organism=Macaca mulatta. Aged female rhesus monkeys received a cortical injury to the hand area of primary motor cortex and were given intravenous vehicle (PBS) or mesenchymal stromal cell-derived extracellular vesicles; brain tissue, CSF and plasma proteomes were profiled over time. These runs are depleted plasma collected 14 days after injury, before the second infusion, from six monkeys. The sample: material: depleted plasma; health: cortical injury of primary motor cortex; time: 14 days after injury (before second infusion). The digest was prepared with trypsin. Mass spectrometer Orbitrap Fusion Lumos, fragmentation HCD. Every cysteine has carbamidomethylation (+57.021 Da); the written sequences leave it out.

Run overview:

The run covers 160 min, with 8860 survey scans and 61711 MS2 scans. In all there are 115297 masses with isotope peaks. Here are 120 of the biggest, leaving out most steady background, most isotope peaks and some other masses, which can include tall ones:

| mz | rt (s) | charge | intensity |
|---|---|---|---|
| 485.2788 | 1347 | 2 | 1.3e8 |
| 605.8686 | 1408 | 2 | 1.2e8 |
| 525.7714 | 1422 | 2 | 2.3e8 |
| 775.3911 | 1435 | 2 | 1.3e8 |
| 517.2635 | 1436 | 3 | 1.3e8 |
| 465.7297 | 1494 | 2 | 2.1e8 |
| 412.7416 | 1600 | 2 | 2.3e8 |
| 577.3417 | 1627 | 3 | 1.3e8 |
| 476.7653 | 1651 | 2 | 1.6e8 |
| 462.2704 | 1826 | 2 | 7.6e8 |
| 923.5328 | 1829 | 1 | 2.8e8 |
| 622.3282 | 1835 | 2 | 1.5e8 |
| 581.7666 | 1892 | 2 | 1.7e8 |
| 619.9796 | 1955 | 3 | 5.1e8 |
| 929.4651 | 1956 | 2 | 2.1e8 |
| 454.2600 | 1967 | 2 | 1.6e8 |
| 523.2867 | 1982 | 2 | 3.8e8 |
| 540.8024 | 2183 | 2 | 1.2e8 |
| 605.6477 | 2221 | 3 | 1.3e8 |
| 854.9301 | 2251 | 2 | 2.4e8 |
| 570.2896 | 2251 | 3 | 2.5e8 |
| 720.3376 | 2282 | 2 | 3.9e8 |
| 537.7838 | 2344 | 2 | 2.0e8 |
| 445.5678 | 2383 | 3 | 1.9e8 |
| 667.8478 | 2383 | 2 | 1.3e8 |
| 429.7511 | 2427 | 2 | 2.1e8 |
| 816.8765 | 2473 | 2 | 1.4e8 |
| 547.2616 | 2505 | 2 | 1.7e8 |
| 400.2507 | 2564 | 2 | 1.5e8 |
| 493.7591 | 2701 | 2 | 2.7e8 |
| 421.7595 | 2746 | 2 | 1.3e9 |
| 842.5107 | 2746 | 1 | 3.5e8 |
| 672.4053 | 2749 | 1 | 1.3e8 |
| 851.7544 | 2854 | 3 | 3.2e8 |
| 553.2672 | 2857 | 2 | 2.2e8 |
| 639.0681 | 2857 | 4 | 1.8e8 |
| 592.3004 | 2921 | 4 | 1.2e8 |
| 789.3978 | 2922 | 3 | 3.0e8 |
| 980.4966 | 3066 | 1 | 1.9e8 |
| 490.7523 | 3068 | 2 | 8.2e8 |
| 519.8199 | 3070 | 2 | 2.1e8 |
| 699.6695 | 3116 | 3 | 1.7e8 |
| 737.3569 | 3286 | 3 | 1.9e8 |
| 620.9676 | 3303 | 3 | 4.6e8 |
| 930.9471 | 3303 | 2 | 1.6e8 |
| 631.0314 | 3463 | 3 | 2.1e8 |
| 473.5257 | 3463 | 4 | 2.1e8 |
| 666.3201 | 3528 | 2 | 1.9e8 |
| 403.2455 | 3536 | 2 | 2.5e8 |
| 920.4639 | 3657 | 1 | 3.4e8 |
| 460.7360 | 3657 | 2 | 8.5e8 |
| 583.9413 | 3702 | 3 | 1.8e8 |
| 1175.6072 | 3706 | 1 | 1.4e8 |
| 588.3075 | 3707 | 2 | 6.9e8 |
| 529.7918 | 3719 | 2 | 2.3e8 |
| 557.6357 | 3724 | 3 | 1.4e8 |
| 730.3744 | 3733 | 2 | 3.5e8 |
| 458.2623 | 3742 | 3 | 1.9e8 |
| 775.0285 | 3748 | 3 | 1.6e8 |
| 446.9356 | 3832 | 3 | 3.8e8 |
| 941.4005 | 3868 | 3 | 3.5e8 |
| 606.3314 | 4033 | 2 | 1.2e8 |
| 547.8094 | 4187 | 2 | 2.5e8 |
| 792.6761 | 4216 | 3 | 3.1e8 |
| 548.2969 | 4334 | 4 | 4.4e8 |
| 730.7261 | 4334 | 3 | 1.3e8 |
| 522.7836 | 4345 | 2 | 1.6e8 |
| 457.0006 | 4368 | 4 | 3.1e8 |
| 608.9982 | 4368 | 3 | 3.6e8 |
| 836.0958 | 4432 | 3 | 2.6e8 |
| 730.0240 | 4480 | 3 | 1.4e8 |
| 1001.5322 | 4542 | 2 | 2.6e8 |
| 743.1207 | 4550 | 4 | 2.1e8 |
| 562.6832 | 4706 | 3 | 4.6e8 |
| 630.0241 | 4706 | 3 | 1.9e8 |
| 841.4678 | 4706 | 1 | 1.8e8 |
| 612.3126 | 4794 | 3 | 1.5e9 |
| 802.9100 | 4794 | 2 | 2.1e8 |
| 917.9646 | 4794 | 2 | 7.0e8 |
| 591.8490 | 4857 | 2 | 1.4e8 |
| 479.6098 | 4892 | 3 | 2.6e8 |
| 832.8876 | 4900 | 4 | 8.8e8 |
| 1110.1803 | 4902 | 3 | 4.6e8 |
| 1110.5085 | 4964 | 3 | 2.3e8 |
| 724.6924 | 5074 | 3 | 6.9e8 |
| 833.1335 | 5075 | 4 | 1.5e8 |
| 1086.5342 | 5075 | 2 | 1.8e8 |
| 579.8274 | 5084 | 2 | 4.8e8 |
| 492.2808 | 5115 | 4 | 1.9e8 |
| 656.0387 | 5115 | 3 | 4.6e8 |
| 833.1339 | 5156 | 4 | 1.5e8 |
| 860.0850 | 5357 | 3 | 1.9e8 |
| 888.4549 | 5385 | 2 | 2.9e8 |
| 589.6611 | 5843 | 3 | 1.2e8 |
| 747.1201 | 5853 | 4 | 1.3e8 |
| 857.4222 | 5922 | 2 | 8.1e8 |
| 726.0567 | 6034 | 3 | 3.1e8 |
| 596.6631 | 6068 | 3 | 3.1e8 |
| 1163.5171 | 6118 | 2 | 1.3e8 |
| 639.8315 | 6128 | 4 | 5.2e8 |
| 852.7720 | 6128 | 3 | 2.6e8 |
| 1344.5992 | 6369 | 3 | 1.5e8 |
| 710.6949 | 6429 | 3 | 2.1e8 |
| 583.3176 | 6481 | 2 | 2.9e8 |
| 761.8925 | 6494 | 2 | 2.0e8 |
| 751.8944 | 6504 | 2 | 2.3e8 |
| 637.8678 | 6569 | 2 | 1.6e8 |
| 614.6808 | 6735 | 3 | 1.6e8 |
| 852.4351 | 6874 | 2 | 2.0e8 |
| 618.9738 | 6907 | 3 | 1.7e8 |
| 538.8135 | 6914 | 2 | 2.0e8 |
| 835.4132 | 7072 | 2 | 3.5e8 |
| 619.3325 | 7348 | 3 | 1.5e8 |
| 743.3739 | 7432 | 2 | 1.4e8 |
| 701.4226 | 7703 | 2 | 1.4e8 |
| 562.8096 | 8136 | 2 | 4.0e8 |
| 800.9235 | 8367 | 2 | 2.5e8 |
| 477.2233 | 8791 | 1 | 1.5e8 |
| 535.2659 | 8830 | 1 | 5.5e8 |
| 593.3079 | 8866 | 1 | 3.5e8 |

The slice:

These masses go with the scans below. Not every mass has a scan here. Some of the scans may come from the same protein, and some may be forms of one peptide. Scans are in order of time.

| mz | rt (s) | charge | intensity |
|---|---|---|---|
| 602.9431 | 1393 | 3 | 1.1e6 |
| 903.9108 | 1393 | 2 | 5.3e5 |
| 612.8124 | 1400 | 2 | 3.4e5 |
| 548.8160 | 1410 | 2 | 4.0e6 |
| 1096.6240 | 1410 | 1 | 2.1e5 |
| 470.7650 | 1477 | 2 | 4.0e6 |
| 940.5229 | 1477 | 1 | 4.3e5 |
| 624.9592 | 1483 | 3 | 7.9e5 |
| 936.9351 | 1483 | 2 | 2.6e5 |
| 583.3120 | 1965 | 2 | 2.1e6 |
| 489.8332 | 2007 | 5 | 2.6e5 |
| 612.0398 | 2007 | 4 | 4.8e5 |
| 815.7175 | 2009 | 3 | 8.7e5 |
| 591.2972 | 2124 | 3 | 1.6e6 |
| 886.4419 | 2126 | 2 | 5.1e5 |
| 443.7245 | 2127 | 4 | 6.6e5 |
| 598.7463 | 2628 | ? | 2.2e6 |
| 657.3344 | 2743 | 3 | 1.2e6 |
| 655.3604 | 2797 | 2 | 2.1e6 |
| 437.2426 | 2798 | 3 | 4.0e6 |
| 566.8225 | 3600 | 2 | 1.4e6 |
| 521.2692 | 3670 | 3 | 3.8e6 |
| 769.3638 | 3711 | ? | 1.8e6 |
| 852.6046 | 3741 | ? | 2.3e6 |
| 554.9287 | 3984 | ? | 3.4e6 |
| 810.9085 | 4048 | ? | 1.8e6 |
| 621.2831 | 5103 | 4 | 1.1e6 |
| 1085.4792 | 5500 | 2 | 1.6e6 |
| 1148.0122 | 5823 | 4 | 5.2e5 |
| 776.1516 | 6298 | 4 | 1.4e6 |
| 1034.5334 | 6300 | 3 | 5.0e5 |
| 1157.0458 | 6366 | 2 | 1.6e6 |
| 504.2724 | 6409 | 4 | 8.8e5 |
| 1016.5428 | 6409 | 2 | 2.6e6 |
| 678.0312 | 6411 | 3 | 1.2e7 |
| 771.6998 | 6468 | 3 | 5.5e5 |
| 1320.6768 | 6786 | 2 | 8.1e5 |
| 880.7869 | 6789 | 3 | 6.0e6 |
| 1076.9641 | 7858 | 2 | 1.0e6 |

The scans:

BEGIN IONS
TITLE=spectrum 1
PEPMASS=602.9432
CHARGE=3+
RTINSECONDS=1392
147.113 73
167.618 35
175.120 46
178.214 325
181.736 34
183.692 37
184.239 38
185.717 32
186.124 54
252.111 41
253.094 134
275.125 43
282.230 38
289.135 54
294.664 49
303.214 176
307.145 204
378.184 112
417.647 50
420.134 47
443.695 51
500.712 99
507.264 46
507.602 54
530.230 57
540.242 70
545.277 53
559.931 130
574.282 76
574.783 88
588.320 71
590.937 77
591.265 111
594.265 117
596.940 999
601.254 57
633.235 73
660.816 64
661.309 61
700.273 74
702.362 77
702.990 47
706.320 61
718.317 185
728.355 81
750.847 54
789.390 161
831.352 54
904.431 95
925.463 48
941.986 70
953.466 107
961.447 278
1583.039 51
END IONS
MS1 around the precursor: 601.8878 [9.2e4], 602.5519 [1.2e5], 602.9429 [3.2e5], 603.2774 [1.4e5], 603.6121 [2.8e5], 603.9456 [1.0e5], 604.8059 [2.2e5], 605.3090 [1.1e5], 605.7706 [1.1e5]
Top hit: EGGKDACKGDSGGPLACK 99%
From: Plasma kallikrein (KLKB1, A0A1D5Q7U7)
Fragment assignments:
147.113: y(1)
307.145: y(2)
378.184: y(3)
588.320: y(5)
294.664: y(5)^2
702.362: y(7)
789.390: y(8)
904.431: y(9)
961.447: y(10)
545.277: y(11)^2
660.816: y(13)^2
718.317: y(14)^2
559.931: y(17)^3
750.847: b(16)^2
289.135: y(2)-H2O
540.242: b(6)-H2O
700.273: b(7)-H2O
443.695: b(9)-NH3^2
500.712: b(10)-H2O^2
601.254: b(13)-H2O^2
706.320: b(15)-H2O^2
596.940: p-H2O^3
186.124: int(GK)

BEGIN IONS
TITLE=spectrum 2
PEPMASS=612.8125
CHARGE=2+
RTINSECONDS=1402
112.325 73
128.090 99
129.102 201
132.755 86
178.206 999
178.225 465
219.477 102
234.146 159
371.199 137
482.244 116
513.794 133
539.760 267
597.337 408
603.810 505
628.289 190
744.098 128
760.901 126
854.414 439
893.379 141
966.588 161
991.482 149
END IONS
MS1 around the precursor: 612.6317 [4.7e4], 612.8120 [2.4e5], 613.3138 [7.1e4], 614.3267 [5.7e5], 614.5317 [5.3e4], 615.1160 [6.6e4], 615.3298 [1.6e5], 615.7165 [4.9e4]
Top hit: RTLPEPCHSK 90%
From: Plasma kallikrein (KLKB1, A0A1D5Q7U7)
Fragment assignments:
234.146: y(2)
628.289: y(5)
597.337: b(5)
854.414: b(7)
991.482: b(8)
539.760: b(9)^2
129.102: y(1)-H2O
603.810: p-H2O^2

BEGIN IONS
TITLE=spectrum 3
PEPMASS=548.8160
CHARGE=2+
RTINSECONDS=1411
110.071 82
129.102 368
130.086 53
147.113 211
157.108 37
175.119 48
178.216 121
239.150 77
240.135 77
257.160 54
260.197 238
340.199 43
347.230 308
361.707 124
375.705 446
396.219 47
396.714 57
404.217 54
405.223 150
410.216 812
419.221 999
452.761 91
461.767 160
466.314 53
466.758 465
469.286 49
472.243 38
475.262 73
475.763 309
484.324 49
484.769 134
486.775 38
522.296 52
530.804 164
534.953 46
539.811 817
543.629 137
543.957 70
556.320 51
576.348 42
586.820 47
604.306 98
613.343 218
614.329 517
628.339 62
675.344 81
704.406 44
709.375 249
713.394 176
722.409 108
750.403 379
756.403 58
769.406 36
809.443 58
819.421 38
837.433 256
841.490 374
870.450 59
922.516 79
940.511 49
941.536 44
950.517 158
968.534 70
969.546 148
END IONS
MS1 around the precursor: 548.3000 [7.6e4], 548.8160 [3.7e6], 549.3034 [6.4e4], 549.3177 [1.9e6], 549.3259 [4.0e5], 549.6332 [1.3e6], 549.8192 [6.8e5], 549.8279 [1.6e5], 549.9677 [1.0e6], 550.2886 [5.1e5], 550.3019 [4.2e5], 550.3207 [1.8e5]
Top hit: RAGAISGHSLK 99%
From: Plasma kallikrein (KLKB1, A0A1D5Q7U7)
Fragment assignments:
147.113: y(1)
260.197: y(2)
347.230: y(3)
628.339: y(6)
469.286: b(5)
556.320: b(6)
613.343: b(7)
750.403: b(8)
375.705: b(8)^2
837.433: b(9)
419.221: b(9)^2
950.517: b(10)
475.763: b(10)^2
129.102: y(1)-H2O
130.086: y(1)-NH3
922.516: y(10)-H2O
819.421: b(9)-H2O
410.216: b(9)-H2O^2
466.758: b(10)-H2O^2
722.409: a(8)
809.443: a(9)
539.811: p-H2O^2
110.071: immonium H

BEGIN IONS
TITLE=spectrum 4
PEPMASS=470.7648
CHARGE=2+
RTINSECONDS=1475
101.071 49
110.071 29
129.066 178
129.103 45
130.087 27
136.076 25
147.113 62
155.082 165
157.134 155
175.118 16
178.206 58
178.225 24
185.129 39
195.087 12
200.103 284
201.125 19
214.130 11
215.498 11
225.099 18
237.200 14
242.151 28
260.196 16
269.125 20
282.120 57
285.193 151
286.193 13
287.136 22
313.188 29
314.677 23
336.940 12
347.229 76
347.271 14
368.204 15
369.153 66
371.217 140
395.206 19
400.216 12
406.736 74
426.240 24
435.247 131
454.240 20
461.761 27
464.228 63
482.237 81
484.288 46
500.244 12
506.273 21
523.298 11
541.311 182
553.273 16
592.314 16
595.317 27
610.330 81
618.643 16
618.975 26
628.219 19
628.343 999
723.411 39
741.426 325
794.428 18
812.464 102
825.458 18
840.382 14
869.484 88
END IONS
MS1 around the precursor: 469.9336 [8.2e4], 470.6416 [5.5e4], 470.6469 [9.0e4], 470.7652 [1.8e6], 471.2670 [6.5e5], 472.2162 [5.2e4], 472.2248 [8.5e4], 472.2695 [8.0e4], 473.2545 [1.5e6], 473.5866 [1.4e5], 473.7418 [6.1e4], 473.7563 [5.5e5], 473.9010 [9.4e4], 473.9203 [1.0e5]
Relative to scan 3, the neutral mass is about 156.10 Da lighter. Shared peaks include that scan's y(1), y(2), y(3) and y(6). Shifted by that mass: scan 3's b(5) to 313.188 (b(4) here), b(6) to 400.216 (b(5) here).
Top hit: AGAISGHSLK 99%
From: Plasma kallikrein (KLKB1, A0A1D5Q7U7)
Fragment assignments:
147.113: y(1)
260.196: y(2)
347.229: y(3)
484.288: y(4)
541.311: y(5)
628.343: y(6)
314.677: y(6)^2
741.426: y(7)
371.217: y(7)^2
812.464: y(8)
406.736: y(8)^2
869.484: y(9)
435.247: y(9)^2
129.066: b(2)
200.103: b(3)
313.188: b(4)
400.216: b(5)
129.103: y(1)-H2O
130.087: y(1)-NH3
523.298: y(5)-H2O
610.330: y(6)-H2O
723.411: y(7)-H2O
426.240: y(9)-H2O^2
101.071: a(2)
285.193: a(4)
461.761: p-H2O^2
157.134: int(AI-CO)
185.129: int(AI)
195.087: int(GH)
201.125: int(IS)
225.099: int(HS)
242.151: int(GAI)
282.120: int(SGH)
369.153: int(SGHS)
395.206: int(ISGH)
110.071: immonium H

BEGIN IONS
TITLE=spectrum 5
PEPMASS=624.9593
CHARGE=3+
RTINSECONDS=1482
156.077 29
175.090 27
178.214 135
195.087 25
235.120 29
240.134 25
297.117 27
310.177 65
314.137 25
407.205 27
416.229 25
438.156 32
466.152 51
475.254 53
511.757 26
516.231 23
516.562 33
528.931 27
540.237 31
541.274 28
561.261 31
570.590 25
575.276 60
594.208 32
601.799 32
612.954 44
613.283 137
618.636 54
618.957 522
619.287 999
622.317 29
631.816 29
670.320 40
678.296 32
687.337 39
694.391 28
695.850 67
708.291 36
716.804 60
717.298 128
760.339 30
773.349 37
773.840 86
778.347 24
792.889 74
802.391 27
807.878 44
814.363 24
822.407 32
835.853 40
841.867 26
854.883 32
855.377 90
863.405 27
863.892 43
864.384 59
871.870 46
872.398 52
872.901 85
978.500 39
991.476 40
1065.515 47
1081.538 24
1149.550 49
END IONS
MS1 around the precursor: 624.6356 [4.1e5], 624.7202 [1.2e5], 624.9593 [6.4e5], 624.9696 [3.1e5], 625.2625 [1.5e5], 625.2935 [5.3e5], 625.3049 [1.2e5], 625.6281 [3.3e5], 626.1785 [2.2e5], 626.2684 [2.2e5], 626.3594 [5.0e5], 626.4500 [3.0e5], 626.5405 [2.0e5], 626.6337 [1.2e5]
Top hit: QCGHQISACHRDIYK 99%
From: Plasma kallikrein (KLKB1, A0A1D5Q7U7)
Fragment assignments:
310.177: y(2)
694.391: y(5)
416.229: y(6)^2
991.476: y(7)
1149.550: y(9)
575.276: y(9)^2
631.816: y(10)^2
695.850: y(11)^2
792.889: y(13)^2
528.931: y(13)^3
872.901: y(14)^2
863.892: b(14)^2
687.337: y(11)-NH3^2
466.152: b(4)-NH3
594.208: b(5)-NH3
297.117: b(5)-H2O^2
864.384: b(8)-H2O
716.804: b(12)-H2O^2
717.298: b(12)-NH3^2
773.349: b(13)-H2O^2
773.840: b(13)-NH3^2
854.883: b(14)-H2O^2
855.377: b(14)-NH3^2
618.957: p-H2O^3
619.287: p-NH3^3
195.087: int(GH)

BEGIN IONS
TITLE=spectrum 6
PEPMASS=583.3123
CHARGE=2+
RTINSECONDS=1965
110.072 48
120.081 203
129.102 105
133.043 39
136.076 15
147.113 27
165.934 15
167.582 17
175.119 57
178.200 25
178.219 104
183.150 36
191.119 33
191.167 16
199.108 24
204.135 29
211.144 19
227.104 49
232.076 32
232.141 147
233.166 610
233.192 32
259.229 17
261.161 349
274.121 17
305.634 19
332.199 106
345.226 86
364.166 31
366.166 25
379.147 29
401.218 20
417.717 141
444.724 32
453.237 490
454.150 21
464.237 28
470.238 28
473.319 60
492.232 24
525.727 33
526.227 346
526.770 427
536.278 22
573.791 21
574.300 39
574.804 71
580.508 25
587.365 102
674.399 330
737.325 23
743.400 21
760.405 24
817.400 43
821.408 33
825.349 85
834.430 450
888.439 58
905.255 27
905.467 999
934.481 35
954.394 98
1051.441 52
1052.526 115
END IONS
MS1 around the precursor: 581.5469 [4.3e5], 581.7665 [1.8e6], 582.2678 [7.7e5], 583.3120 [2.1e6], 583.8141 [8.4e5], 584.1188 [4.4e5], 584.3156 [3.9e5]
Top hit: LFACSNKIGR 99%
From: Gelsolin (GSN, F7HP21)
Fragment assignments:
175.119: y(1)
232.141: y(2)
345.226: y(3)
473.319: y(4)
587.365: y(5)
674.399: y(6)
834.430: y(7)
417.717: y(7)^2
905.467: y(8)
453.237: y(8)^2
1052.526: y(9)
526.770: y(9)^2
261.161: b(2)
332.199: b(3)
492.232: b(4)
821.408: b(7)
934.481: b(8)
817.400: y(7)-NH3
888.439: y(8)-NH3
444.724: y(8)-NH3^2
233.166: a(2)
464.237: a(4)
574.804: p-NH3^2
232.076: int(AC)
379.147: int(FAC)
120.081: immonium F
133.043: immonium C(cam)

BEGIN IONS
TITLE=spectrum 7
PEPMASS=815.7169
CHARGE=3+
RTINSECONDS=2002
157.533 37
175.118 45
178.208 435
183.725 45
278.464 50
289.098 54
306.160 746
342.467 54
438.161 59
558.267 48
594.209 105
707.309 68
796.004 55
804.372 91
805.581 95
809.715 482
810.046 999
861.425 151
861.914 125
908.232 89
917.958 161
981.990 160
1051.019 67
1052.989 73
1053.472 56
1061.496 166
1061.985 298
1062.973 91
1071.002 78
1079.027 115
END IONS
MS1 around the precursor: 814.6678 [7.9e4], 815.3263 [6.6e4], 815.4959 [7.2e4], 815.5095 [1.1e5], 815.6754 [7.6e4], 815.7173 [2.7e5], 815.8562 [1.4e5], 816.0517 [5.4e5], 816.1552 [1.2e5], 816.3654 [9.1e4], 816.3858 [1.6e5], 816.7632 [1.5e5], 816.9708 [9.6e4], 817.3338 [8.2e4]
Against scan 5, this peptide measures about 572.27 Da heavier. Moved by the same mass, divided by the ion's charge: scan 5's y(9)^2 to 861.425 (y(14)^2 here), y(10)^2 to 917.958 (y(15)^2 here), y(11)^2 to 981.990 (y(16)^2 here), y(13)^2 to 1079.027 (y(18)^2 here).
Top hit: QCGHQISACHRDIYKGIDMR 90%
From: Plasma kallikrein (KLKB1, A0A1D5Q7U7)
Fragment assignments:
175.118: y(1)
306.160: y(2)
861.425: y(14)^2
917.958: y(15)^2
981.990: y(16)^2
1079.027: y(18)^2
289.098: b(2)
594.209: b(5)-NH3
1061.496: b(18)-H2O^2
1061.985: b(18)-NH3^2
809.715: p-H2O^3
810.046: p-NH3^3

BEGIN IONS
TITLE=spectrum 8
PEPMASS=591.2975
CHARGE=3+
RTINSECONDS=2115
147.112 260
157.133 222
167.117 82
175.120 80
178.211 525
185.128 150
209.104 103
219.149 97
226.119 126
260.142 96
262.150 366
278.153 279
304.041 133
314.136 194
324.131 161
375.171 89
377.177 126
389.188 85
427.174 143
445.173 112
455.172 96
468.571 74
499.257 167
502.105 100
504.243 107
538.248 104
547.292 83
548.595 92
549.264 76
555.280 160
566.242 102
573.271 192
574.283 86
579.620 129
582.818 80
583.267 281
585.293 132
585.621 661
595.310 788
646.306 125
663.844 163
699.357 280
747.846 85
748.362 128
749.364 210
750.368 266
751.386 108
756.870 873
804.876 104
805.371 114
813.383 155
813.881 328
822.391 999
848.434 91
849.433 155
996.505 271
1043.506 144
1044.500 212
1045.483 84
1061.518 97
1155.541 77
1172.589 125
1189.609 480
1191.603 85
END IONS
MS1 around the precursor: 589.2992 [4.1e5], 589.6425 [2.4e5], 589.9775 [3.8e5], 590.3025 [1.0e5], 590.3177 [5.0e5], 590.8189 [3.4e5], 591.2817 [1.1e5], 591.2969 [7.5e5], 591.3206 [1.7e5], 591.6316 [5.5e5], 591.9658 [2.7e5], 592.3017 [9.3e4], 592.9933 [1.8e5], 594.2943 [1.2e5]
Top hit: KMDAHPPRLFACSNK 99%
From: Gelsolin (GSN, F7HP21)
Fragment assignments:
147.112: y(1)
1189.609: y(10)
595.310: y(10)^2
663.844: y(11)^2
699.357: y(12)^2
756.870: y(13)^2
822.391: y(14)^2
548.595: y(14)^3
260.142: b(2)
375.171: b(3)
583.267: b(5)
389.188: b(7)^2
813.383: b(14)^2
1172.589: y(10)-NH3
748.362: y(13)-NH3^2
813.881: y(14)-NH3^2
566.242: b(5)-NH3
747.846: b(13)-NH3^2
804.876: b(14)-NH3^2
585.293: p-H2O^3
585.621: p-NH3^3
209.104: int(AH)
324.131: int(DAH)
455.172: int(MDAH)
805.371: b(14)-NH3^2 M+1

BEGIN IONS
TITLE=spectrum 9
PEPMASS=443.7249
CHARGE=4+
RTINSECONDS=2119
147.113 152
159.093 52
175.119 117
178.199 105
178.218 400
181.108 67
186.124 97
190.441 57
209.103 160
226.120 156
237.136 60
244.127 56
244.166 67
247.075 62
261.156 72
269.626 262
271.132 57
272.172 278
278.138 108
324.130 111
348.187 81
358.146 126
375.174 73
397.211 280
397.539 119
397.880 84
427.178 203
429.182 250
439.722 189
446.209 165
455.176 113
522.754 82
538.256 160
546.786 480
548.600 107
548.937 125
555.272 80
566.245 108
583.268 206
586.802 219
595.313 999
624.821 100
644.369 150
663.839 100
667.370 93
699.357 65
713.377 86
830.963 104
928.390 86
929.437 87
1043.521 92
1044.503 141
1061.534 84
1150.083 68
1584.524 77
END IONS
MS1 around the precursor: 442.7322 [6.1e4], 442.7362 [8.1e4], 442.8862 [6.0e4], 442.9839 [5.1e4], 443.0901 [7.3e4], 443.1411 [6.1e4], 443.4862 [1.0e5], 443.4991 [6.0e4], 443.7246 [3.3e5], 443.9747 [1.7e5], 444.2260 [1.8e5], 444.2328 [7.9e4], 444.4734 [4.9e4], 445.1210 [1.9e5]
Same neutral mass as scan 8, in a different charge state and at about the same time. Shared peaks include scan 8's b(3), b(5), y(1), y(10)^2, y(11)^2, y(12)^2 and y(14)^3.
Top hit: KMDAHPPRLFACSNK 99%
From: Gelsolin (GSN, F7HP21)
Fragment assignments:
147.113: y(1)
261.156: y(2)
348.187: y(3)
546.786: y(9)^2
595.313: y(10)^2
397.211: y(10)^3
663.839: y(11)^2
699.357: y(12)^2
548.600: y(14)^3
375.174: b(3)
446.209: b(4)
583.268: b(5)
244.127: y(2)-NH3
586.802: y(10)-NH3^2
358.146: b(3)-NH3
429.182: b(4)-NH3
566.245: b(5)-NH3
555.272: a(5)
181.108: int(AH-CO)
209.103: int(AH)
247.075: int(MD)
324.130: int(DAH)
548.937: y(14)^3 M+1

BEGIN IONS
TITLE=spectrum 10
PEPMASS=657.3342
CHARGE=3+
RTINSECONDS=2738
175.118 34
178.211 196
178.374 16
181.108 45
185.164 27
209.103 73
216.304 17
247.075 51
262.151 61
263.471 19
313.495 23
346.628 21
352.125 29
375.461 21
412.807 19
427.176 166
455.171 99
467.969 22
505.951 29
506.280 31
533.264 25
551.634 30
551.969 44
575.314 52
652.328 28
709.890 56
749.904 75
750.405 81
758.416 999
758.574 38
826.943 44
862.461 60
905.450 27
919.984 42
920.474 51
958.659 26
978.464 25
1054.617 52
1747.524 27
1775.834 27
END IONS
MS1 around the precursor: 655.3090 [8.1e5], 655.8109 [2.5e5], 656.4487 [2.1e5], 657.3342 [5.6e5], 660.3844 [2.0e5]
Top hit: MDAHPPRLFACSNKIGR 90%
From: Gelsolin (GSN, F7HP21)
Fragment assignments:
175.118: y(1)
905.450: y(8)
709.890: y(12)^2
758.416: y(13)^2
826.943: y(14)^2
551.634: y(14)^3
862.461: y(15)^2
575.314: y(15)^3
919.984: y(16)^2
247.075: b(2)
455.171: b(4)
533.264: b(9)^2
749.904: y(13)-NH3^2
427.176: a(4)
181.108: int(AH-CO)
209.103: int(AH)
551.969: y(14)^3 M+1
750.405: y(13)-NH3^2 M+1

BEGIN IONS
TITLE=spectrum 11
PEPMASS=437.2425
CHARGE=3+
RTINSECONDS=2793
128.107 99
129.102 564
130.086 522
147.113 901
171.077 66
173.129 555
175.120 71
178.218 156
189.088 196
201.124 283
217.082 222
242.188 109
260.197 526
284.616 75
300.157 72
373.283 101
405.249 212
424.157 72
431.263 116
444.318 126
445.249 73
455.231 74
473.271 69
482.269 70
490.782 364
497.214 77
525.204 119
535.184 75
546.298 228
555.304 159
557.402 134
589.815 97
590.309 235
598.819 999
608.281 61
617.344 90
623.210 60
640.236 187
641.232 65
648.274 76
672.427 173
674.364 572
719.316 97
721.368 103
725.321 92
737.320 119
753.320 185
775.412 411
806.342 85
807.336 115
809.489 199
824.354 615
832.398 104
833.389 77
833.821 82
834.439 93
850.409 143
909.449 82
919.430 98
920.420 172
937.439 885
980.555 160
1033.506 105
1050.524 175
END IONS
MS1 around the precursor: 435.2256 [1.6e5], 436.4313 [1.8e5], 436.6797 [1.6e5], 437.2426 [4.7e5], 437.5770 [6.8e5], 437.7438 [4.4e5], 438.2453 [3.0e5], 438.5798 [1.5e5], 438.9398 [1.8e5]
Top hit: ISEGNHDIALIK 99%
From: Plasma kallikrein (KLKB1, A0A1D5Q7U7)
Fragment assignments:
147.113: y(1)
260.197: y(2)
373.283: y(3)
444.318: y(4)
557.402: y(5)
672.427: y(6)
809.489: y(7)
405.249: y(7)^2
980.555: y(9)
490.782: y(9)^2
555.304: y(10)^2
598.819: y(11)^2
201.124: b(2)
753.320: b(7)
937.439: b(9)
1050.524: b(10)
129.102: y(1)-H2O
130.086: y(1)-NH3
242.188: y(2)-H2O
482.269: y(9)-NH3^2
546.298: y(10)-H2O^2
589.815: y(11)-H2O^2
590.309: y(11)-NH3^2
919.430: b(9)-H2O
920.420: b(9)-NH3
1033.506: b(10)-NH3
173.129: a(2)
725.321: a(7)
909.449: a(9)
189.088: int(SE-CO)
217.082: int(SE)
300.157: int(DIA)
424.157: int(GNHD)

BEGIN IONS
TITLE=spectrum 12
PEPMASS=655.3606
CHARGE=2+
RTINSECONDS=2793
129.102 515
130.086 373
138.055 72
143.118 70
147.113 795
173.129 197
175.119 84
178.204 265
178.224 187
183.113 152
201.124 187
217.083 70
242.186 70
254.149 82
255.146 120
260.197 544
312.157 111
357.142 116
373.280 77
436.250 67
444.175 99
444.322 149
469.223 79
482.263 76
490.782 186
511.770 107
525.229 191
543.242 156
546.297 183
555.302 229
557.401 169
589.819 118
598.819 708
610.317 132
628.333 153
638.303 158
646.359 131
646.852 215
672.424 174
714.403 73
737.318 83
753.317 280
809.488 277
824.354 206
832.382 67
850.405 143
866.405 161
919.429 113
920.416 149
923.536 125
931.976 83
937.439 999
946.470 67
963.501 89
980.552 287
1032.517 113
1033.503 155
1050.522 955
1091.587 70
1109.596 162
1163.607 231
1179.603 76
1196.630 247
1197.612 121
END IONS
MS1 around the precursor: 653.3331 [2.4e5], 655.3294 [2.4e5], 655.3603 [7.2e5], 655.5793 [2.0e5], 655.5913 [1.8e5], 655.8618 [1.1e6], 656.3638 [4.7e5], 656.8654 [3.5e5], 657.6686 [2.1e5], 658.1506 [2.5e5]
Same neutral mass as scan 11, in a different charge state and at about the same time. The peaks in common include scan 11's y(4), y(5), y(6), y(7), y(9), y(9)^2, y(10)^2 and y(11)^2.
Top hit: ISEGNHDIALIK 99%
From: Plasma kallikrein (KLKB1, A0A1D5Q7U7)
Fragment assignments:
147.113: y(1)
260.197: y(2)
373.280: y(3)
444.322: y(4)
557.401: y(5)
672.424: y(6)
809.488: y(7)
923.536: y(8)
980.552: y(9)
490.782: y(9)^2
1109.596: y(10)
555.302: y(10)^2
1196.630: y(11)
598.819: y(11)^2
201.124: b(2)
753.317: b(7)
866.405: b(8)
937.439: b(9)
469.223: b(9)^2
1050.522: b(10)
1163.607: b(11)
129.102: y(1)-H2O
130.086: y(1)-NH3
242.186: y(2)-H2O
482.263: y(9)-NH3^2
1091.587: y(10)-H2O
546.297: y(10)-H2O^2
1179.603: y(11)-NH3
183.113: b(2)-H2O
312.157: b(3)-H2O
919.429: b(9)-H2O
920.416: b(9)-NH3
1032.517: b(10)-H2O
1033.503: b(10)-NH3
173.129: a(2)
646.359: p-H2O^2
646.852: p-NH3^2
217.083: int(SE)

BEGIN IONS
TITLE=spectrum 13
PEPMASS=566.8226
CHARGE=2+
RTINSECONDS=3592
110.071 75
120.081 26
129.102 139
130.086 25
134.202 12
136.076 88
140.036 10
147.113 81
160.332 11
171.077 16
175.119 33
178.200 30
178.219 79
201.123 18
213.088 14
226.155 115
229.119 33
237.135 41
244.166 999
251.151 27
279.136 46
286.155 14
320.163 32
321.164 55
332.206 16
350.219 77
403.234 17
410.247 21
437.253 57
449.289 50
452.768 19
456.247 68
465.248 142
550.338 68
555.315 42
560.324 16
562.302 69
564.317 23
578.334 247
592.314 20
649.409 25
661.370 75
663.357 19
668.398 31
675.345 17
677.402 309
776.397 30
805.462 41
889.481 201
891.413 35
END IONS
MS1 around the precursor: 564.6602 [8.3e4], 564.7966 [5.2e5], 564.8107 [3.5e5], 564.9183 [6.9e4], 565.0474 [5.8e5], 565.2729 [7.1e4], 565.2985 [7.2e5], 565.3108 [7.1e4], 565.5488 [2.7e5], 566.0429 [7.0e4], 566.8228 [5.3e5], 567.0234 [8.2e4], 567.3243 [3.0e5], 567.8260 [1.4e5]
Top hit: IDVHLVPDPK 75%; else other 25%
Fragment assignments:
147.113: y(1)
244.166: y(2)
456.247: y(4)
555.315: y(5)
668.398: y(6)
805.462: y(7)
403.234: y(7)^2
452.768: y(8)^2
229.119: b(2)
465.248: b(4)
578.334: b(5)
677.402: b(6)
889.481: b(8)
129.102: y(1)-H2O
130.086: y(1)-NH3
226.155: y(2)-H2O
560.324: b(5)-H2O
201.123: a(2)
437.253: a(4)
550.338: a(5)
649.409: a(6)
213.088: int(PD)
237.135: int(VH)
251.151: int(HL)
350.219: int(VHL)
449.289: int(VHLV)
110.071: immonium H

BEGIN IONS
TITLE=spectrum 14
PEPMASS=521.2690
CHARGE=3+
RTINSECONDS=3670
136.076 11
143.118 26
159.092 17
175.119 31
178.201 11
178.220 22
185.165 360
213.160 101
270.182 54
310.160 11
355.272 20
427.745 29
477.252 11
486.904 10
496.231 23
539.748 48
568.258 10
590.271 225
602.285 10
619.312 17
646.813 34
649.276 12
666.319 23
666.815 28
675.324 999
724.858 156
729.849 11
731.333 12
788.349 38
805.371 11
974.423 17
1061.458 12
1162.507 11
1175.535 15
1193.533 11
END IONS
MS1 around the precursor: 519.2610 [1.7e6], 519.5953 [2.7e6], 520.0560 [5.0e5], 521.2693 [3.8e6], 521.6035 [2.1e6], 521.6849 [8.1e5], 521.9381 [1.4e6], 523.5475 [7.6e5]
Top hit: LVGITSWGEGCARR 99%
From: Plasma kallikrein (KLKB1, A0A1D5Q7U7)
Fragment assignments:
175.119: y(1)
619.312: y(5)
310.160: y(5)^2
805.371: y(7)
496.231: y(8)^2
539.748: y(9)^2
590.271: y(10)^2
646.813: y(11)^2
675.324: y(12)^2
724.858: y(13)^2
213.160: b(2)
270.182: b(3)
602.285: y(5)-NH3
731.333: y(6)-NH3
788.349: y(7)-NH3
974.423: y(8)-NH3
1061.458: y(9)-NH3
1162.507: y(10)-NH3
666.319: y(12)-H2O^2
666.815: y(12)-NH3^2
185.165: a(2)
159.092: immonium W

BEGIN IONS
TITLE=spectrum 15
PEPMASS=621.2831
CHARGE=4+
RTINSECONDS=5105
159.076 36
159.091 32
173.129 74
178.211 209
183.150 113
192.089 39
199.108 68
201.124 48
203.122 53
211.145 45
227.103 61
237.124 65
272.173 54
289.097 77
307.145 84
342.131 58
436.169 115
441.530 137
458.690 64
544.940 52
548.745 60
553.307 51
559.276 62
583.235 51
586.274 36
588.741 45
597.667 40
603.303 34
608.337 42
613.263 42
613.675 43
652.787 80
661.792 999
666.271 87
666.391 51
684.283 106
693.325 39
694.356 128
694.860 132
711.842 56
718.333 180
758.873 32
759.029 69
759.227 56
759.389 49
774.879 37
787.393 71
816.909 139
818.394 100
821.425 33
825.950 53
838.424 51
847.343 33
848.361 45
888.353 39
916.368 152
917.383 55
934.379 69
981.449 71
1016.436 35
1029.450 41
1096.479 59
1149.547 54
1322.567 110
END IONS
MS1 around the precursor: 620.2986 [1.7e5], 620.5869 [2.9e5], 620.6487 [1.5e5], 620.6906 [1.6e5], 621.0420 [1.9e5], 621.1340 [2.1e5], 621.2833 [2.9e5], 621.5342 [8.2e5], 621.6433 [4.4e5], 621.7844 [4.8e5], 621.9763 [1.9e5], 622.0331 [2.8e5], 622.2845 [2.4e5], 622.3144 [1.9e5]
Top hit: CQFFTYSLLPEDCKEEKCK 99%
From: Plasma kallikrein (KLKB1, A0A1D5Q7U7)
Fragment assignments:
307.145: y(2)
693.325: y(5)
821.425: y(6)
981.449: y(7)
1096.479: y(8)
548.745: y(8)^2
613.263: y(9)^2
1322.567: y(10)
661.792: y(10)^2
441.530: y(10)^3
718.333: y(11)^2
774.879: y(12)^2
818.394: y(13)^2
289.097: b(2)
436.169: b(3)
583.235: b(4)
684.283: b(5)
847.343: b(6)
934.379: b(7)
652.787: y(10)-H2O^2
666.271: b(5)-H2O
916.368: b(7)-H2O
1029.450: b(8)-H2O
173.129: int(SL-CO)
183.150: int(LP-CO)
199.108: int(PE-CO)
201.124: int(SL)
211.145: int(LP)
227.103: int(PE)
342.131: int(PED)

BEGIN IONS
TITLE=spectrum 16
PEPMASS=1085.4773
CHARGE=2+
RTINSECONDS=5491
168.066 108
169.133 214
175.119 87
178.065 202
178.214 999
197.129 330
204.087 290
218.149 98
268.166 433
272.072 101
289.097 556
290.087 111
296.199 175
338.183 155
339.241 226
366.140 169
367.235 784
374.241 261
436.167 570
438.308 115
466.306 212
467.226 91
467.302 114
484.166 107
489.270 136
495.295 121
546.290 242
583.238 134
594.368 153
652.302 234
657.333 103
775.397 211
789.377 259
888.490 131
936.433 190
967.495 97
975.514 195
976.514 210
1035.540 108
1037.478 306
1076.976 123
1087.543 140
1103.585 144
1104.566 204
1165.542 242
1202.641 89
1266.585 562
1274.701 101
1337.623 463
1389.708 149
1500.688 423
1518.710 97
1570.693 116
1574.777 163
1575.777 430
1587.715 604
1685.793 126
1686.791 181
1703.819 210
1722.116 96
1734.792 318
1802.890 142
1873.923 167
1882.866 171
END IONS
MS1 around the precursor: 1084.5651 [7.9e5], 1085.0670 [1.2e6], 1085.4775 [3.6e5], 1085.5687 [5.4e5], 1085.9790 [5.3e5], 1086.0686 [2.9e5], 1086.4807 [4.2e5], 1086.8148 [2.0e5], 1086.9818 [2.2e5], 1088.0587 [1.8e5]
Top hit: CQFFSYATQTFHNAEYR 99%
From: Plasma kallikrein (KLKB1, A0A1D5Q7U7)
Fragment assignments:
175.119: y(1)
338.183: y(2)
467.226: y(3)
652.302: y(5)
789.377: y(6)
936.433: y(7)
1037.478: y(8)
1165.542: y(9)
1266.585: y(10)
1337.623: y(11)
1500.688: y(12)
1587.715: y(13)
1734.792: y(14)
289.097: b(2)
436.167: b(3)
583.238: b(4)
1570.693: y(13)-NH3
272.072: b(2)-NH3
1076.976: p-NH3^2
Another precursor seems to contribute: VPVAVQGEDAVQSLTQGDGVAK (2+), giving b(2) 197.129, y(2) 218.149, b(3) 296.199, b(4) 367.235, y(4) 374.241, b(5) 466.306, y(5) 489.270, y(6) 546.290, y(8) 775.397, y(10) 975.514, y(12) 1202.641, y(16) 1574.777

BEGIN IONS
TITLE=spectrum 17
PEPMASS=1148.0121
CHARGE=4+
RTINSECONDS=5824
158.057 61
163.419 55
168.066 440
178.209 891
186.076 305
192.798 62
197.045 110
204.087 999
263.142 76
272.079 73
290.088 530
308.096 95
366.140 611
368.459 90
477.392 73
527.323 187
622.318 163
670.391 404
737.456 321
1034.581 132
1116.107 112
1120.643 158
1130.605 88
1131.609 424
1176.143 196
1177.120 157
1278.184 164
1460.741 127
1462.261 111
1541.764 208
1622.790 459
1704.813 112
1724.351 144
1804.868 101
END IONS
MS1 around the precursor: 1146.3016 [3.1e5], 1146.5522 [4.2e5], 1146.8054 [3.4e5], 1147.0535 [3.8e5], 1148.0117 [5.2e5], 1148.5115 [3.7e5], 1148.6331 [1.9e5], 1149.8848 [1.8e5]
Top hit: no reliable match

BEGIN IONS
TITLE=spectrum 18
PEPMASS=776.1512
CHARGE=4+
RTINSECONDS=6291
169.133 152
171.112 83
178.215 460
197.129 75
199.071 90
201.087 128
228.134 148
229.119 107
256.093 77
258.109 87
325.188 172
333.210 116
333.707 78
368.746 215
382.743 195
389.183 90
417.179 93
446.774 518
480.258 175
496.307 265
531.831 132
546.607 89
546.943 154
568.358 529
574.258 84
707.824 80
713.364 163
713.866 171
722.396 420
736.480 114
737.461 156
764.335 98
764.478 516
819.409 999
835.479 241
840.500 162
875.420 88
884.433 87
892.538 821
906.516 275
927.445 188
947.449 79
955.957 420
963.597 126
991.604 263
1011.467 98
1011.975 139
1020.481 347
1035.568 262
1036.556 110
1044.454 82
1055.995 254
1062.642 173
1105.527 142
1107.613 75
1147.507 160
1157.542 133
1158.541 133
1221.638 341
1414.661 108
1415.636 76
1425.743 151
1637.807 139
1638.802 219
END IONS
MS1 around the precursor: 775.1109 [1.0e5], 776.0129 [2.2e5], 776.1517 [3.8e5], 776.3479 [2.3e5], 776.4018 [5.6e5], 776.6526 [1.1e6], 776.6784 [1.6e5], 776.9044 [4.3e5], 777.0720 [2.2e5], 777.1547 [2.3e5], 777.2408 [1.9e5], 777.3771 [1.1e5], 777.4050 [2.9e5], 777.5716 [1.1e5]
Top hit: VLRAQPVQVAEGSEPDGFWEALGGKAAYR 99%
From: Gelsolin (GSN, F7HP21)
Fragment assignments:
480.258: y(4)
722.396: y(7)
835.479: y(8)
906.516: y(9)
1035.568: y(10)
1221.638: y(11)
1425.743: y(13)
713.364: y(13)^2
1637.807: y(15)
819.409: y(15)^2
546.607: y(15)^3
927.445: y(17)^2
955.957: y(18)^2
1020.481: y(19)^2
1055.995: y(20)^2
1105.527: y(21)^2
568.358: b(5)
333.210: b(6)^2
764.478: b(7)
382.743: b(7)^2
892.538: b(8)
446.774: b(8)^2
991.604: b(9)
496.307: b(9)^2
1062.642: b(10)
531.831: b(10)^2
875.420: y(16)-NH3^2
947.449: y(18)-NH3^2
1011.467: y(19)-H2O^2
1011.975: y(19)-NH3^2
736.480: a(7)
169.133: int(PV-CO)
171.112: int(VA)
197.129: int(PV)
201.087: int(AE)
228.134: int(VQ)
258.109: int(AEG)
325.188: int(QPV)
417.179: int(PDGF)
546.943: y(15)^3 M+1
713.866: y(13)^2 M+1
1638.802: y(15) M+1

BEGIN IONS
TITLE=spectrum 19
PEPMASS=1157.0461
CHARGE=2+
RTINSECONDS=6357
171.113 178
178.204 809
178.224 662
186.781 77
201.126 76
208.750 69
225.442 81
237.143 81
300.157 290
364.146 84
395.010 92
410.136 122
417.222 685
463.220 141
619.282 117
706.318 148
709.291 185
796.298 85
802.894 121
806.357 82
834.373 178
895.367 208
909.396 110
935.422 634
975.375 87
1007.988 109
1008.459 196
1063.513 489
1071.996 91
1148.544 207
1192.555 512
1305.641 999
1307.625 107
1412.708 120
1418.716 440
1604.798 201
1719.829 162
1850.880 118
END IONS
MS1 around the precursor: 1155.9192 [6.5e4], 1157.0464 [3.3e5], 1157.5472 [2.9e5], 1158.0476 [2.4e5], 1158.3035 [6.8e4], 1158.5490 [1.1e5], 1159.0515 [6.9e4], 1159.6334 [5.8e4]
Top hit: VAEYMDWILEKTQSSDGNAR 99%
From: Plasma kallikrein (KLKB1, A0A1D5Q7U7)
Fragment assignments:
417.222: y(4)
619.282: y(6)
706.318: y(7)
834.373: y(8)
935.422: y(9)
1063.513: y(10)
1192.555: y(11)
1305.641: y(12)
1418.716: y(13)
1604.798: y(14)
802.894: y(14)^2
1719.829: y(15)
1850.880: y(16)
1071.996: y(18)^2
171.113: b(2)
300.157: b(3)
463.220: b(4)
709.291: b(6)
895.367: b(7)
1008.459: b(8)
1148.544: p-NH3^2

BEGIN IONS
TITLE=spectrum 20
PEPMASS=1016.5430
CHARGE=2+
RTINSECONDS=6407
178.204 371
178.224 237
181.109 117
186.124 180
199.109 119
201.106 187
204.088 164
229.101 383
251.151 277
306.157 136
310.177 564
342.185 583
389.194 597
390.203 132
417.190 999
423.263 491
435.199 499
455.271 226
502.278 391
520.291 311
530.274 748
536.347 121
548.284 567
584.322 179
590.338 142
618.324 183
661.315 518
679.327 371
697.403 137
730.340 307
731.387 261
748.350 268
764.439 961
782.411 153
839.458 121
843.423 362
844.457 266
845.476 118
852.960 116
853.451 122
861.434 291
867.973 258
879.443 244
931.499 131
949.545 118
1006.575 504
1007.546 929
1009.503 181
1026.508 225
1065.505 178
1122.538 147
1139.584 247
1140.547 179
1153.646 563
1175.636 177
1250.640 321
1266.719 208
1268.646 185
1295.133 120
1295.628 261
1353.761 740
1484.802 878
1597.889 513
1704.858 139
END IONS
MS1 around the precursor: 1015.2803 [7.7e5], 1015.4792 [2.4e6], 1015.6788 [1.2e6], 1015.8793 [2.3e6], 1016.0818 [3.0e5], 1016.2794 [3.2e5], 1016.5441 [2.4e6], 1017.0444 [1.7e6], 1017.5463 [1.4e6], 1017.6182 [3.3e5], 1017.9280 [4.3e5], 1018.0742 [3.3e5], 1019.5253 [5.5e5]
Top hit: EPAHLMSLFGGKPMIIYK 99%
From: Gelsolin (GSN, F7HP21)
Fragment assignments:
310.177: y(2)
423.263: y(3)
536.347: y(4)
764.439: y(6)
949.545: y(8)
1006.575: y(9)
1153.646: y(10)
1266.719: y(11)
1353.761: y(12)
1484.802: y(13)
1597.889: y(14)
867.973: y(15)^2
435.199: b(4)
548.284: b(5)
679.327: b(6)
879.443: b(8)
1026.508: b(9)
1140.547: b(11)
1268.646: b(12)
417.190: b(4)-H2O
530.274: b(5)-H2O
661.315: b(6)-H2O
748.350: b(7)-H2O
861.434: b(8)-H2O
1122.538: b(11)-H2O
1250.640: b(12)-H2O
852.960: b(16)-H2O^2
853.451: b(16)-NH3^2
199.109: a(2)
520.291: a(5)
1007.546: p-H2O^2
186.124: int(GK)
201.106: int(PM-CO)
229.101: int(PM)
251.151: int(HL)
306.157: int(PAH)
342.185: int(PMI)
455.271: int(PMII)

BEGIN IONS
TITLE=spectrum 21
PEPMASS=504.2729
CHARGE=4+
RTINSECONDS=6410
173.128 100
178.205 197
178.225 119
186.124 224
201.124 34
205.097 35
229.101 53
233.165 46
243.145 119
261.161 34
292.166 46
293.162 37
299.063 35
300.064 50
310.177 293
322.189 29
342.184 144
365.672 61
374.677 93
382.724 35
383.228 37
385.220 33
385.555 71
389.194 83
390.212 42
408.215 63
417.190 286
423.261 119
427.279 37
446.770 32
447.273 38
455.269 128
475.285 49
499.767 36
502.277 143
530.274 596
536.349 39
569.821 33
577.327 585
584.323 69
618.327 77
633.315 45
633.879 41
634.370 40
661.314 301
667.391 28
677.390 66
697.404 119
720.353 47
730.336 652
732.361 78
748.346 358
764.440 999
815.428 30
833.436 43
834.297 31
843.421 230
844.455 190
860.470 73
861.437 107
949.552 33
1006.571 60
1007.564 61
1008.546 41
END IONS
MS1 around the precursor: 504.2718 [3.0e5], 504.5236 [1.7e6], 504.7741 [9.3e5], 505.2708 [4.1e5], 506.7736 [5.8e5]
Against scan 20, the neutral mass is about 18.01 Da lighter. The peaks in common include that scan's y(2), y(3), y(4), y(6), y(8) and y(9). Shifted by that mass: scan 20's b(4) to 417.190, b(5) to 530.274, b(6) to 661.314, b(8) to 861.437.
Top hit: (-18.01)-EPAHLMSLFGGKPMIIYK 70%; else other 30%
From: Gelsolin (GSN, F7HP21), if the peptide is right
Fragment assignments:
310.177: y(2)
423.261: y(3)
536.349: y(4)
667.391: y(5)
764.440: y(6)
382.724: y(6)^2
446.770: y(7)^2
949.552: y(8)
475.285: y(8)^2
1006.571: y(9)
577.327: y(10)^2
385.220: y(10)^3
677.390: y(12)^2
417.190: b(4)
530.274: b(5)
661.314: b(6)
748.346: b(7)
374.677: b(7)^2
861.437: b(8)
292.166: y(2)-H2O
730.336: b(7)-H2O
365.672: b(7)-H2O^2
843.421: b(8)-H2O
389.194: a(4)
502.277: a(5)
633.315: a(6)
720.353: a(7)
833.436: a(8)
499.767: p-H2O^4
173.128: int(SL-CO)
186.124: int(GK)
201.124: int(SL)
205.097: int(FG)
229.101: int(PM)
233.165: int(LF-CO)
243.145: int(GGK)
261.161: int(LF)
322.189: int(AHL)
342.184: int(PMI)
390.212: int(FGGK)
455.269: int(PMII)

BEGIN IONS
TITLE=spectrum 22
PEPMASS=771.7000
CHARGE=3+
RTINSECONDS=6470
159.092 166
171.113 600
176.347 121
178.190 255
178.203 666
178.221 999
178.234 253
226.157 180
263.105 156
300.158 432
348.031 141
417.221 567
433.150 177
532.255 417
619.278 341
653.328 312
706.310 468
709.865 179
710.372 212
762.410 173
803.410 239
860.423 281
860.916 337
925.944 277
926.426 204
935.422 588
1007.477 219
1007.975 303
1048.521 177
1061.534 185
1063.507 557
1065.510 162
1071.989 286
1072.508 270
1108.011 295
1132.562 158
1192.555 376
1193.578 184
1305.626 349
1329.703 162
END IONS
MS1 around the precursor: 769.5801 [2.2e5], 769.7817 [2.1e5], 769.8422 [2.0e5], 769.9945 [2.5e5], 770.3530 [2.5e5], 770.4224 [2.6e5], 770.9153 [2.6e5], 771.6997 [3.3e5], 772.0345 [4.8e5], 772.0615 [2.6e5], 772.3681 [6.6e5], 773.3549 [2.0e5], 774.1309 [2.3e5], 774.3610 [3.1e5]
Same neutral mass as scan 19, in a different charge state, but 2 min later. The peaks in common include scan 19's y(4), y(6), y(7), y(9), y(10), y(11), y(12) and y(18)^2.
Top hit: VAEYMDWILEKTQSSDGNAR 99%
From: Plasma kallikrein (KLKB1, A0A1D5Q7U7)
Fragment assignments:
417.221: y(4)
532.255: y(5)
619.278: y(6)
706.310: y(7)
935.422: y(9)
1063.507: y(10)
1192.555: y(11)
1305.626: y(12)
653.328: y(12)^2
709.865: y(13)^2
860.423: y(15)^2
925.944: y(16)^2
1007.477: y(17)^2
1071.989: y(18)^2
171.113: b(2)
300.158: b(3)
159.092: immonium W
710.372: y(13)^2 M+1
1007.975: y(17)^2 M+1

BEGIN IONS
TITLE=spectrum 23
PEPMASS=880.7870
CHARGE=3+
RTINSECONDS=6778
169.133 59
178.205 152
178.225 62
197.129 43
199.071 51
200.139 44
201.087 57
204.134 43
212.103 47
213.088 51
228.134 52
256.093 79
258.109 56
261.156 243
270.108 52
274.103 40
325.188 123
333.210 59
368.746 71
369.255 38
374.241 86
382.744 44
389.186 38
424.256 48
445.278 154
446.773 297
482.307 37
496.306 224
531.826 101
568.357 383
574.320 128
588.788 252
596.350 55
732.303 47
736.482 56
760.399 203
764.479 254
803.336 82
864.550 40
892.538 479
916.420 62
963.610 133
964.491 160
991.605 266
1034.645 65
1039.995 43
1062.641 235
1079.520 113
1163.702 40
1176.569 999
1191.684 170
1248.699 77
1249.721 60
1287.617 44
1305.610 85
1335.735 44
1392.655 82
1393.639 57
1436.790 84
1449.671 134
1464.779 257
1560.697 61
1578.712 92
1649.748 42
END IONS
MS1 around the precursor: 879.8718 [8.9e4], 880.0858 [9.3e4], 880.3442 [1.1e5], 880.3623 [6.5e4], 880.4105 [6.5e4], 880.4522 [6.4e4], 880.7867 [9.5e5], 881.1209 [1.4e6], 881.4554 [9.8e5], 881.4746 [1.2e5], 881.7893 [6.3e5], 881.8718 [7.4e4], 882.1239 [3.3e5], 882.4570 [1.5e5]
Relative to scan 18, this peptide measures about 461.24 Da lighter. Shared peaks include scan 18's b(7), b(7)^2, b(8), b(8)^2, b(9), b(9)^2, b(10) and b(10)^2. Moved by the same mass: scan 18's y(7) to 261.156 (y(3) here), y(8) to 374.241 (y(4) here), y(9) to 445.278 (y(5) here), y(10) to 574.320 (y(6) here), y(11) to 760.399 (y(7) here).
Top hit: VLRAQPVQVAEGSEPDGFWEALGGK 99%
From: Gelsolin (GSN, F7HP21)
Fragment assignments:
204.134: y(2)
261.156: y(3)
374.241: y(4)
445.278: y(5)
574.320: y(6)
760.399: y(7)
964.491: y(9)
1079.520: y(10)
1176.569: y(11)
588.788: y(11)^2
1305.610: y(12)
1392.655: y(13)
1449.671: y(14)
1578.712: y(15)
1649.748: y(16)
568.357: b(5)
333.210: b(6)^2
764.479: b(7)
382.744: b(7)^2
892.538: b(8)
446.773: b(8)^2
991.605: b(9)
496.306: b(9)^2
1062.641: b(10)
531.826: b(10)^2
1191.684: b(11)
596.350: b(11)^2
1248.699: b(12)
1335.735: b(13)
1464.779: b(14)
1560.697: y(15)-H2O
736.482: a(7)
963.610: a(9)
1034.645: a(10)
1436.790: a(14)
169.133: int(PV-CO)
197.129: int(PV)
200.139: int(VQ-CO)
201.087: int(AE)
213.088: int(PD)
228.134: int(VQ)
256.093: int(EGS-H2O)
258.109: int(AEG)
270.108: int(PDG)
274.103: int(EGS)
325.188: int(QPV)
424.256: int(PVQV)
732.303: int(PDGFWE)

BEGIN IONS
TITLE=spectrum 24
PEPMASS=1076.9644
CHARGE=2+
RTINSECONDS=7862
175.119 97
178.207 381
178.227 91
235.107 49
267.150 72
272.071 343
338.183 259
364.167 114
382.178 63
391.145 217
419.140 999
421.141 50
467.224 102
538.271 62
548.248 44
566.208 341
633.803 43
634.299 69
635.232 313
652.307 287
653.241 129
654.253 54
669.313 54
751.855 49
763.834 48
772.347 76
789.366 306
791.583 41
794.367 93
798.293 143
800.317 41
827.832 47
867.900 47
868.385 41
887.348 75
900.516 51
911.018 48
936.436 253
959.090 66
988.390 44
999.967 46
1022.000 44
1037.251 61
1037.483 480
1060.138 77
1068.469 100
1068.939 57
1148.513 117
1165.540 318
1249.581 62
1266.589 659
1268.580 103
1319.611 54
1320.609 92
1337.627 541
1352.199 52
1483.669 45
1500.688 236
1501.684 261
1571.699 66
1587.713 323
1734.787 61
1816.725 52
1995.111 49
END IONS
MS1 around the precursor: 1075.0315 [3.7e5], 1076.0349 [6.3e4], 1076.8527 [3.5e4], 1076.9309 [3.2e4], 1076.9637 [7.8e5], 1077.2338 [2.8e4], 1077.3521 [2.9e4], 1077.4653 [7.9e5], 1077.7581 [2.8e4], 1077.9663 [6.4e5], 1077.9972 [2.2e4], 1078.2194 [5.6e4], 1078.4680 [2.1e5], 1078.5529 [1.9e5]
Relative to scan 16, this peptide measures about 17.03 Da lighter. The peaks in common include scan 16's y(7), y(8), y(9), y(10), y(11), y(12), y(13) and y(14). Moved by the same mass: that scan's b(2) to 272.071, b(3) to 419.140, b(4) to 566.208.
Top hit: CQ(-17.03)FFSYATQTFHNAEYR 75%; else other 25%
From: Plasma kallikrein (KLKB1, A0A1D5Q7U7), if the peptide is right
Fragment assignments:
175.119: y(1)
338.183: y(2)
467.224: y(3)
652.307: y(5)
789.366: y(6)
936.436: y(7)
1037.483: y(8)
1165.540: y(9)
1266.589: y(10)
633.803: y(10)^2
1337.627: y(11)
669.313: y(11)^2
1500.688: y(12)
1587.713: y(13)
794.367: y(13)^2
1734.787: y(14)
867.900: y(14)^2
272.071: b(2)
419.140: b(3)
566.208: b(4)
653.241: b(5)
887.348: b(7)
988.390: b(8)
634.299: y(5)-H2O
772.347: y(6)-NH3
1148.513: y(9)-NH3
1319.611: y(11)-H2O
1320.609: y(11)-NH3
1483.669: y(12)-NH3
635.232: b(5)-H2O
798.293: b(6)-H2O
391.145: a(3)
235.107: int(FS)
364.167: int(FFS-H2O)
382.178: int(FFS)
1501.684: y(12) M+1

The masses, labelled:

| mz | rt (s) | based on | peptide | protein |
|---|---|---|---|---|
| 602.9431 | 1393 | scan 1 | EGGKDACKGDSGGPLACK | KLKB1 |
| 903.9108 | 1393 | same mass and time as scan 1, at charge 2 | EGGKDACKGDSGGPLACK | KLKB1 |
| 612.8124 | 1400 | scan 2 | RTLPEPCHSK | KLKB1 |
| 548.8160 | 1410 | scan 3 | RAGAISGHSLK | KLKB1 |
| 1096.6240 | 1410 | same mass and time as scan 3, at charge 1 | RAGAISGHSLK | KLKB1 |
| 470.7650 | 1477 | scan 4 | AGAISGHSLK | KLKB1 |
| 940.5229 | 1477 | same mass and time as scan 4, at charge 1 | AGAISGHSLK | KLKB1 |
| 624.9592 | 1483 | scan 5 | QCGHQISACHRDIYK | KLKB1 |
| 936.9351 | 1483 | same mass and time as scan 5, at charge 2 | QCGHQISACHRDIYK | KLKB1 |
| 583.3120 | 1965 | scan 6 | LFACSNKIGR | GSN |
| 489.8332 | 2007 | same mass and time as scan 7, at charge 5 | QCGHQISACHRDIYKGIDMR | KLKB1 |
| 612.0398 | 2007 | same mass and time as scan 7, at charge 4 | QCGHQISACHRDIYKGIDMR | KLKB1 |
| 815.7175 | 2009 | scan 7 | QCGHQISACHRDIYKGIDMR | KLKB1 |
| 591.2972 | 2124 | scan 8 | KMDAHPPRLFACSNK | GSN |
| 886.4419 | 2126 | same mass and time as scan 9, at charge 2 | KMDAHPPRLFACSNK | GSN |
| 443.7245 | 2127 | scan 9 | KMDAHPPRLFACSNK | GSN |
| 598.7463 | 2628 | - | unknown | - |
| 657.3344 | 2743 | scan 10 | MDAHPPRLFACSNKIGR | GSN |
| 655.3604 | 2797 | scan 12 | ISEGNHDIALIK | KLKB1 |
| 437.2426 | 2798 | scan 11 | ISEGNHDIALIK | KLKB1 |
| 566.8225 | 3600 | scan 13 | IDVHLVPDPK (uncertain) | - |
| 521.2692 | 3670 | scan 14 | LVGITSWGEGCARR | KLKB1 |
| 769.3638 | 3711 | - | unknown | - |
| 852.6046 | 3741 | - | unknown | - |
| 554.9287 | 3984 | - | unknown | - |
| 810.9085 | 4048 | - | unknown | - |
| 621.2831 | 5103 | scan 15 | CQFFTYSLLPEDCKEEKCK | KLKB1 |
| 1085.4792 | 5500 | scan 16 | CQFFSYATQTFHNAEYR | KLKB1 |
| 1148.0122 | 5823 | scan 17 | unknown | - |
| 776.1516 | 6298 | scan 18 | VLRAQPVQVAEGSEPDGFWEALGGKAAYR | GSN |
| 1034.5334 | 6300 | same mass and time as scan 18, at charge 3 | VLRAQPVQVAEGSEPDGFWEALGGKAAYR | GSN |
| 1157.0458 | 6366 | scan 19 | VAEYMDWILEKTQSSDGNAR | KLKB1 |
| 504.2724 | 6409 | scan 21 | (-18.01)-EPAHLMSLFGGKPMIIYK (uncertain) | GSN, if the peptide is right |
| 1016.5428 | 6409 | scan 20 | EPAHLMSLFGGKPMIIYK | GSN |
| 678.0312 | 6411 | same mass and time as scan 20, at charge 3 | EPAHLMSLFGGKPMIIYK | GSN |
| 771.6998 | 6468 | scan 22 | VAEYMDWILEKTQSSDGNAR | KLKB1 |
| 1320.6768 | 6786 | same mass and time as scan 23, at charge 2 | VLRAQPVQVAEGSEPDGFWEALGGK | GSN |
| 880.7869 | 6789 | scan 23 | VLRAQPVQVAEGSEPDGFWEALGGK | GSN |
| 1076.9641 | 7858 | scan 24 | CQ(-17.03)FFSYATQTFHNAEYR (uncertain) | KLKB1, if the peptide is right |

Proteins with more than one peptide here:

- Scans 1, 2, 3, 4, 5, 7, 11, 12, 14, 15, 16, 19 and 22: 11 peptides of Plasma kallikrein (KLKB1, A0A1D5Q7U7). These scans cover residues 92-122, 147-163, 286-295, 328-346, 477-488, 568-585, 592-605 and 614-633 of its 638 residues. Scan 24 may belong here too.
- Scans 6, 8, 9, 10, 18, 20 and 23: 6 peptides of Gelsolin (GSN, F7HP21). These scans cover residues 558-575, 651-679 and 688-705 of its 809 residues. Scan 21 may belong here too.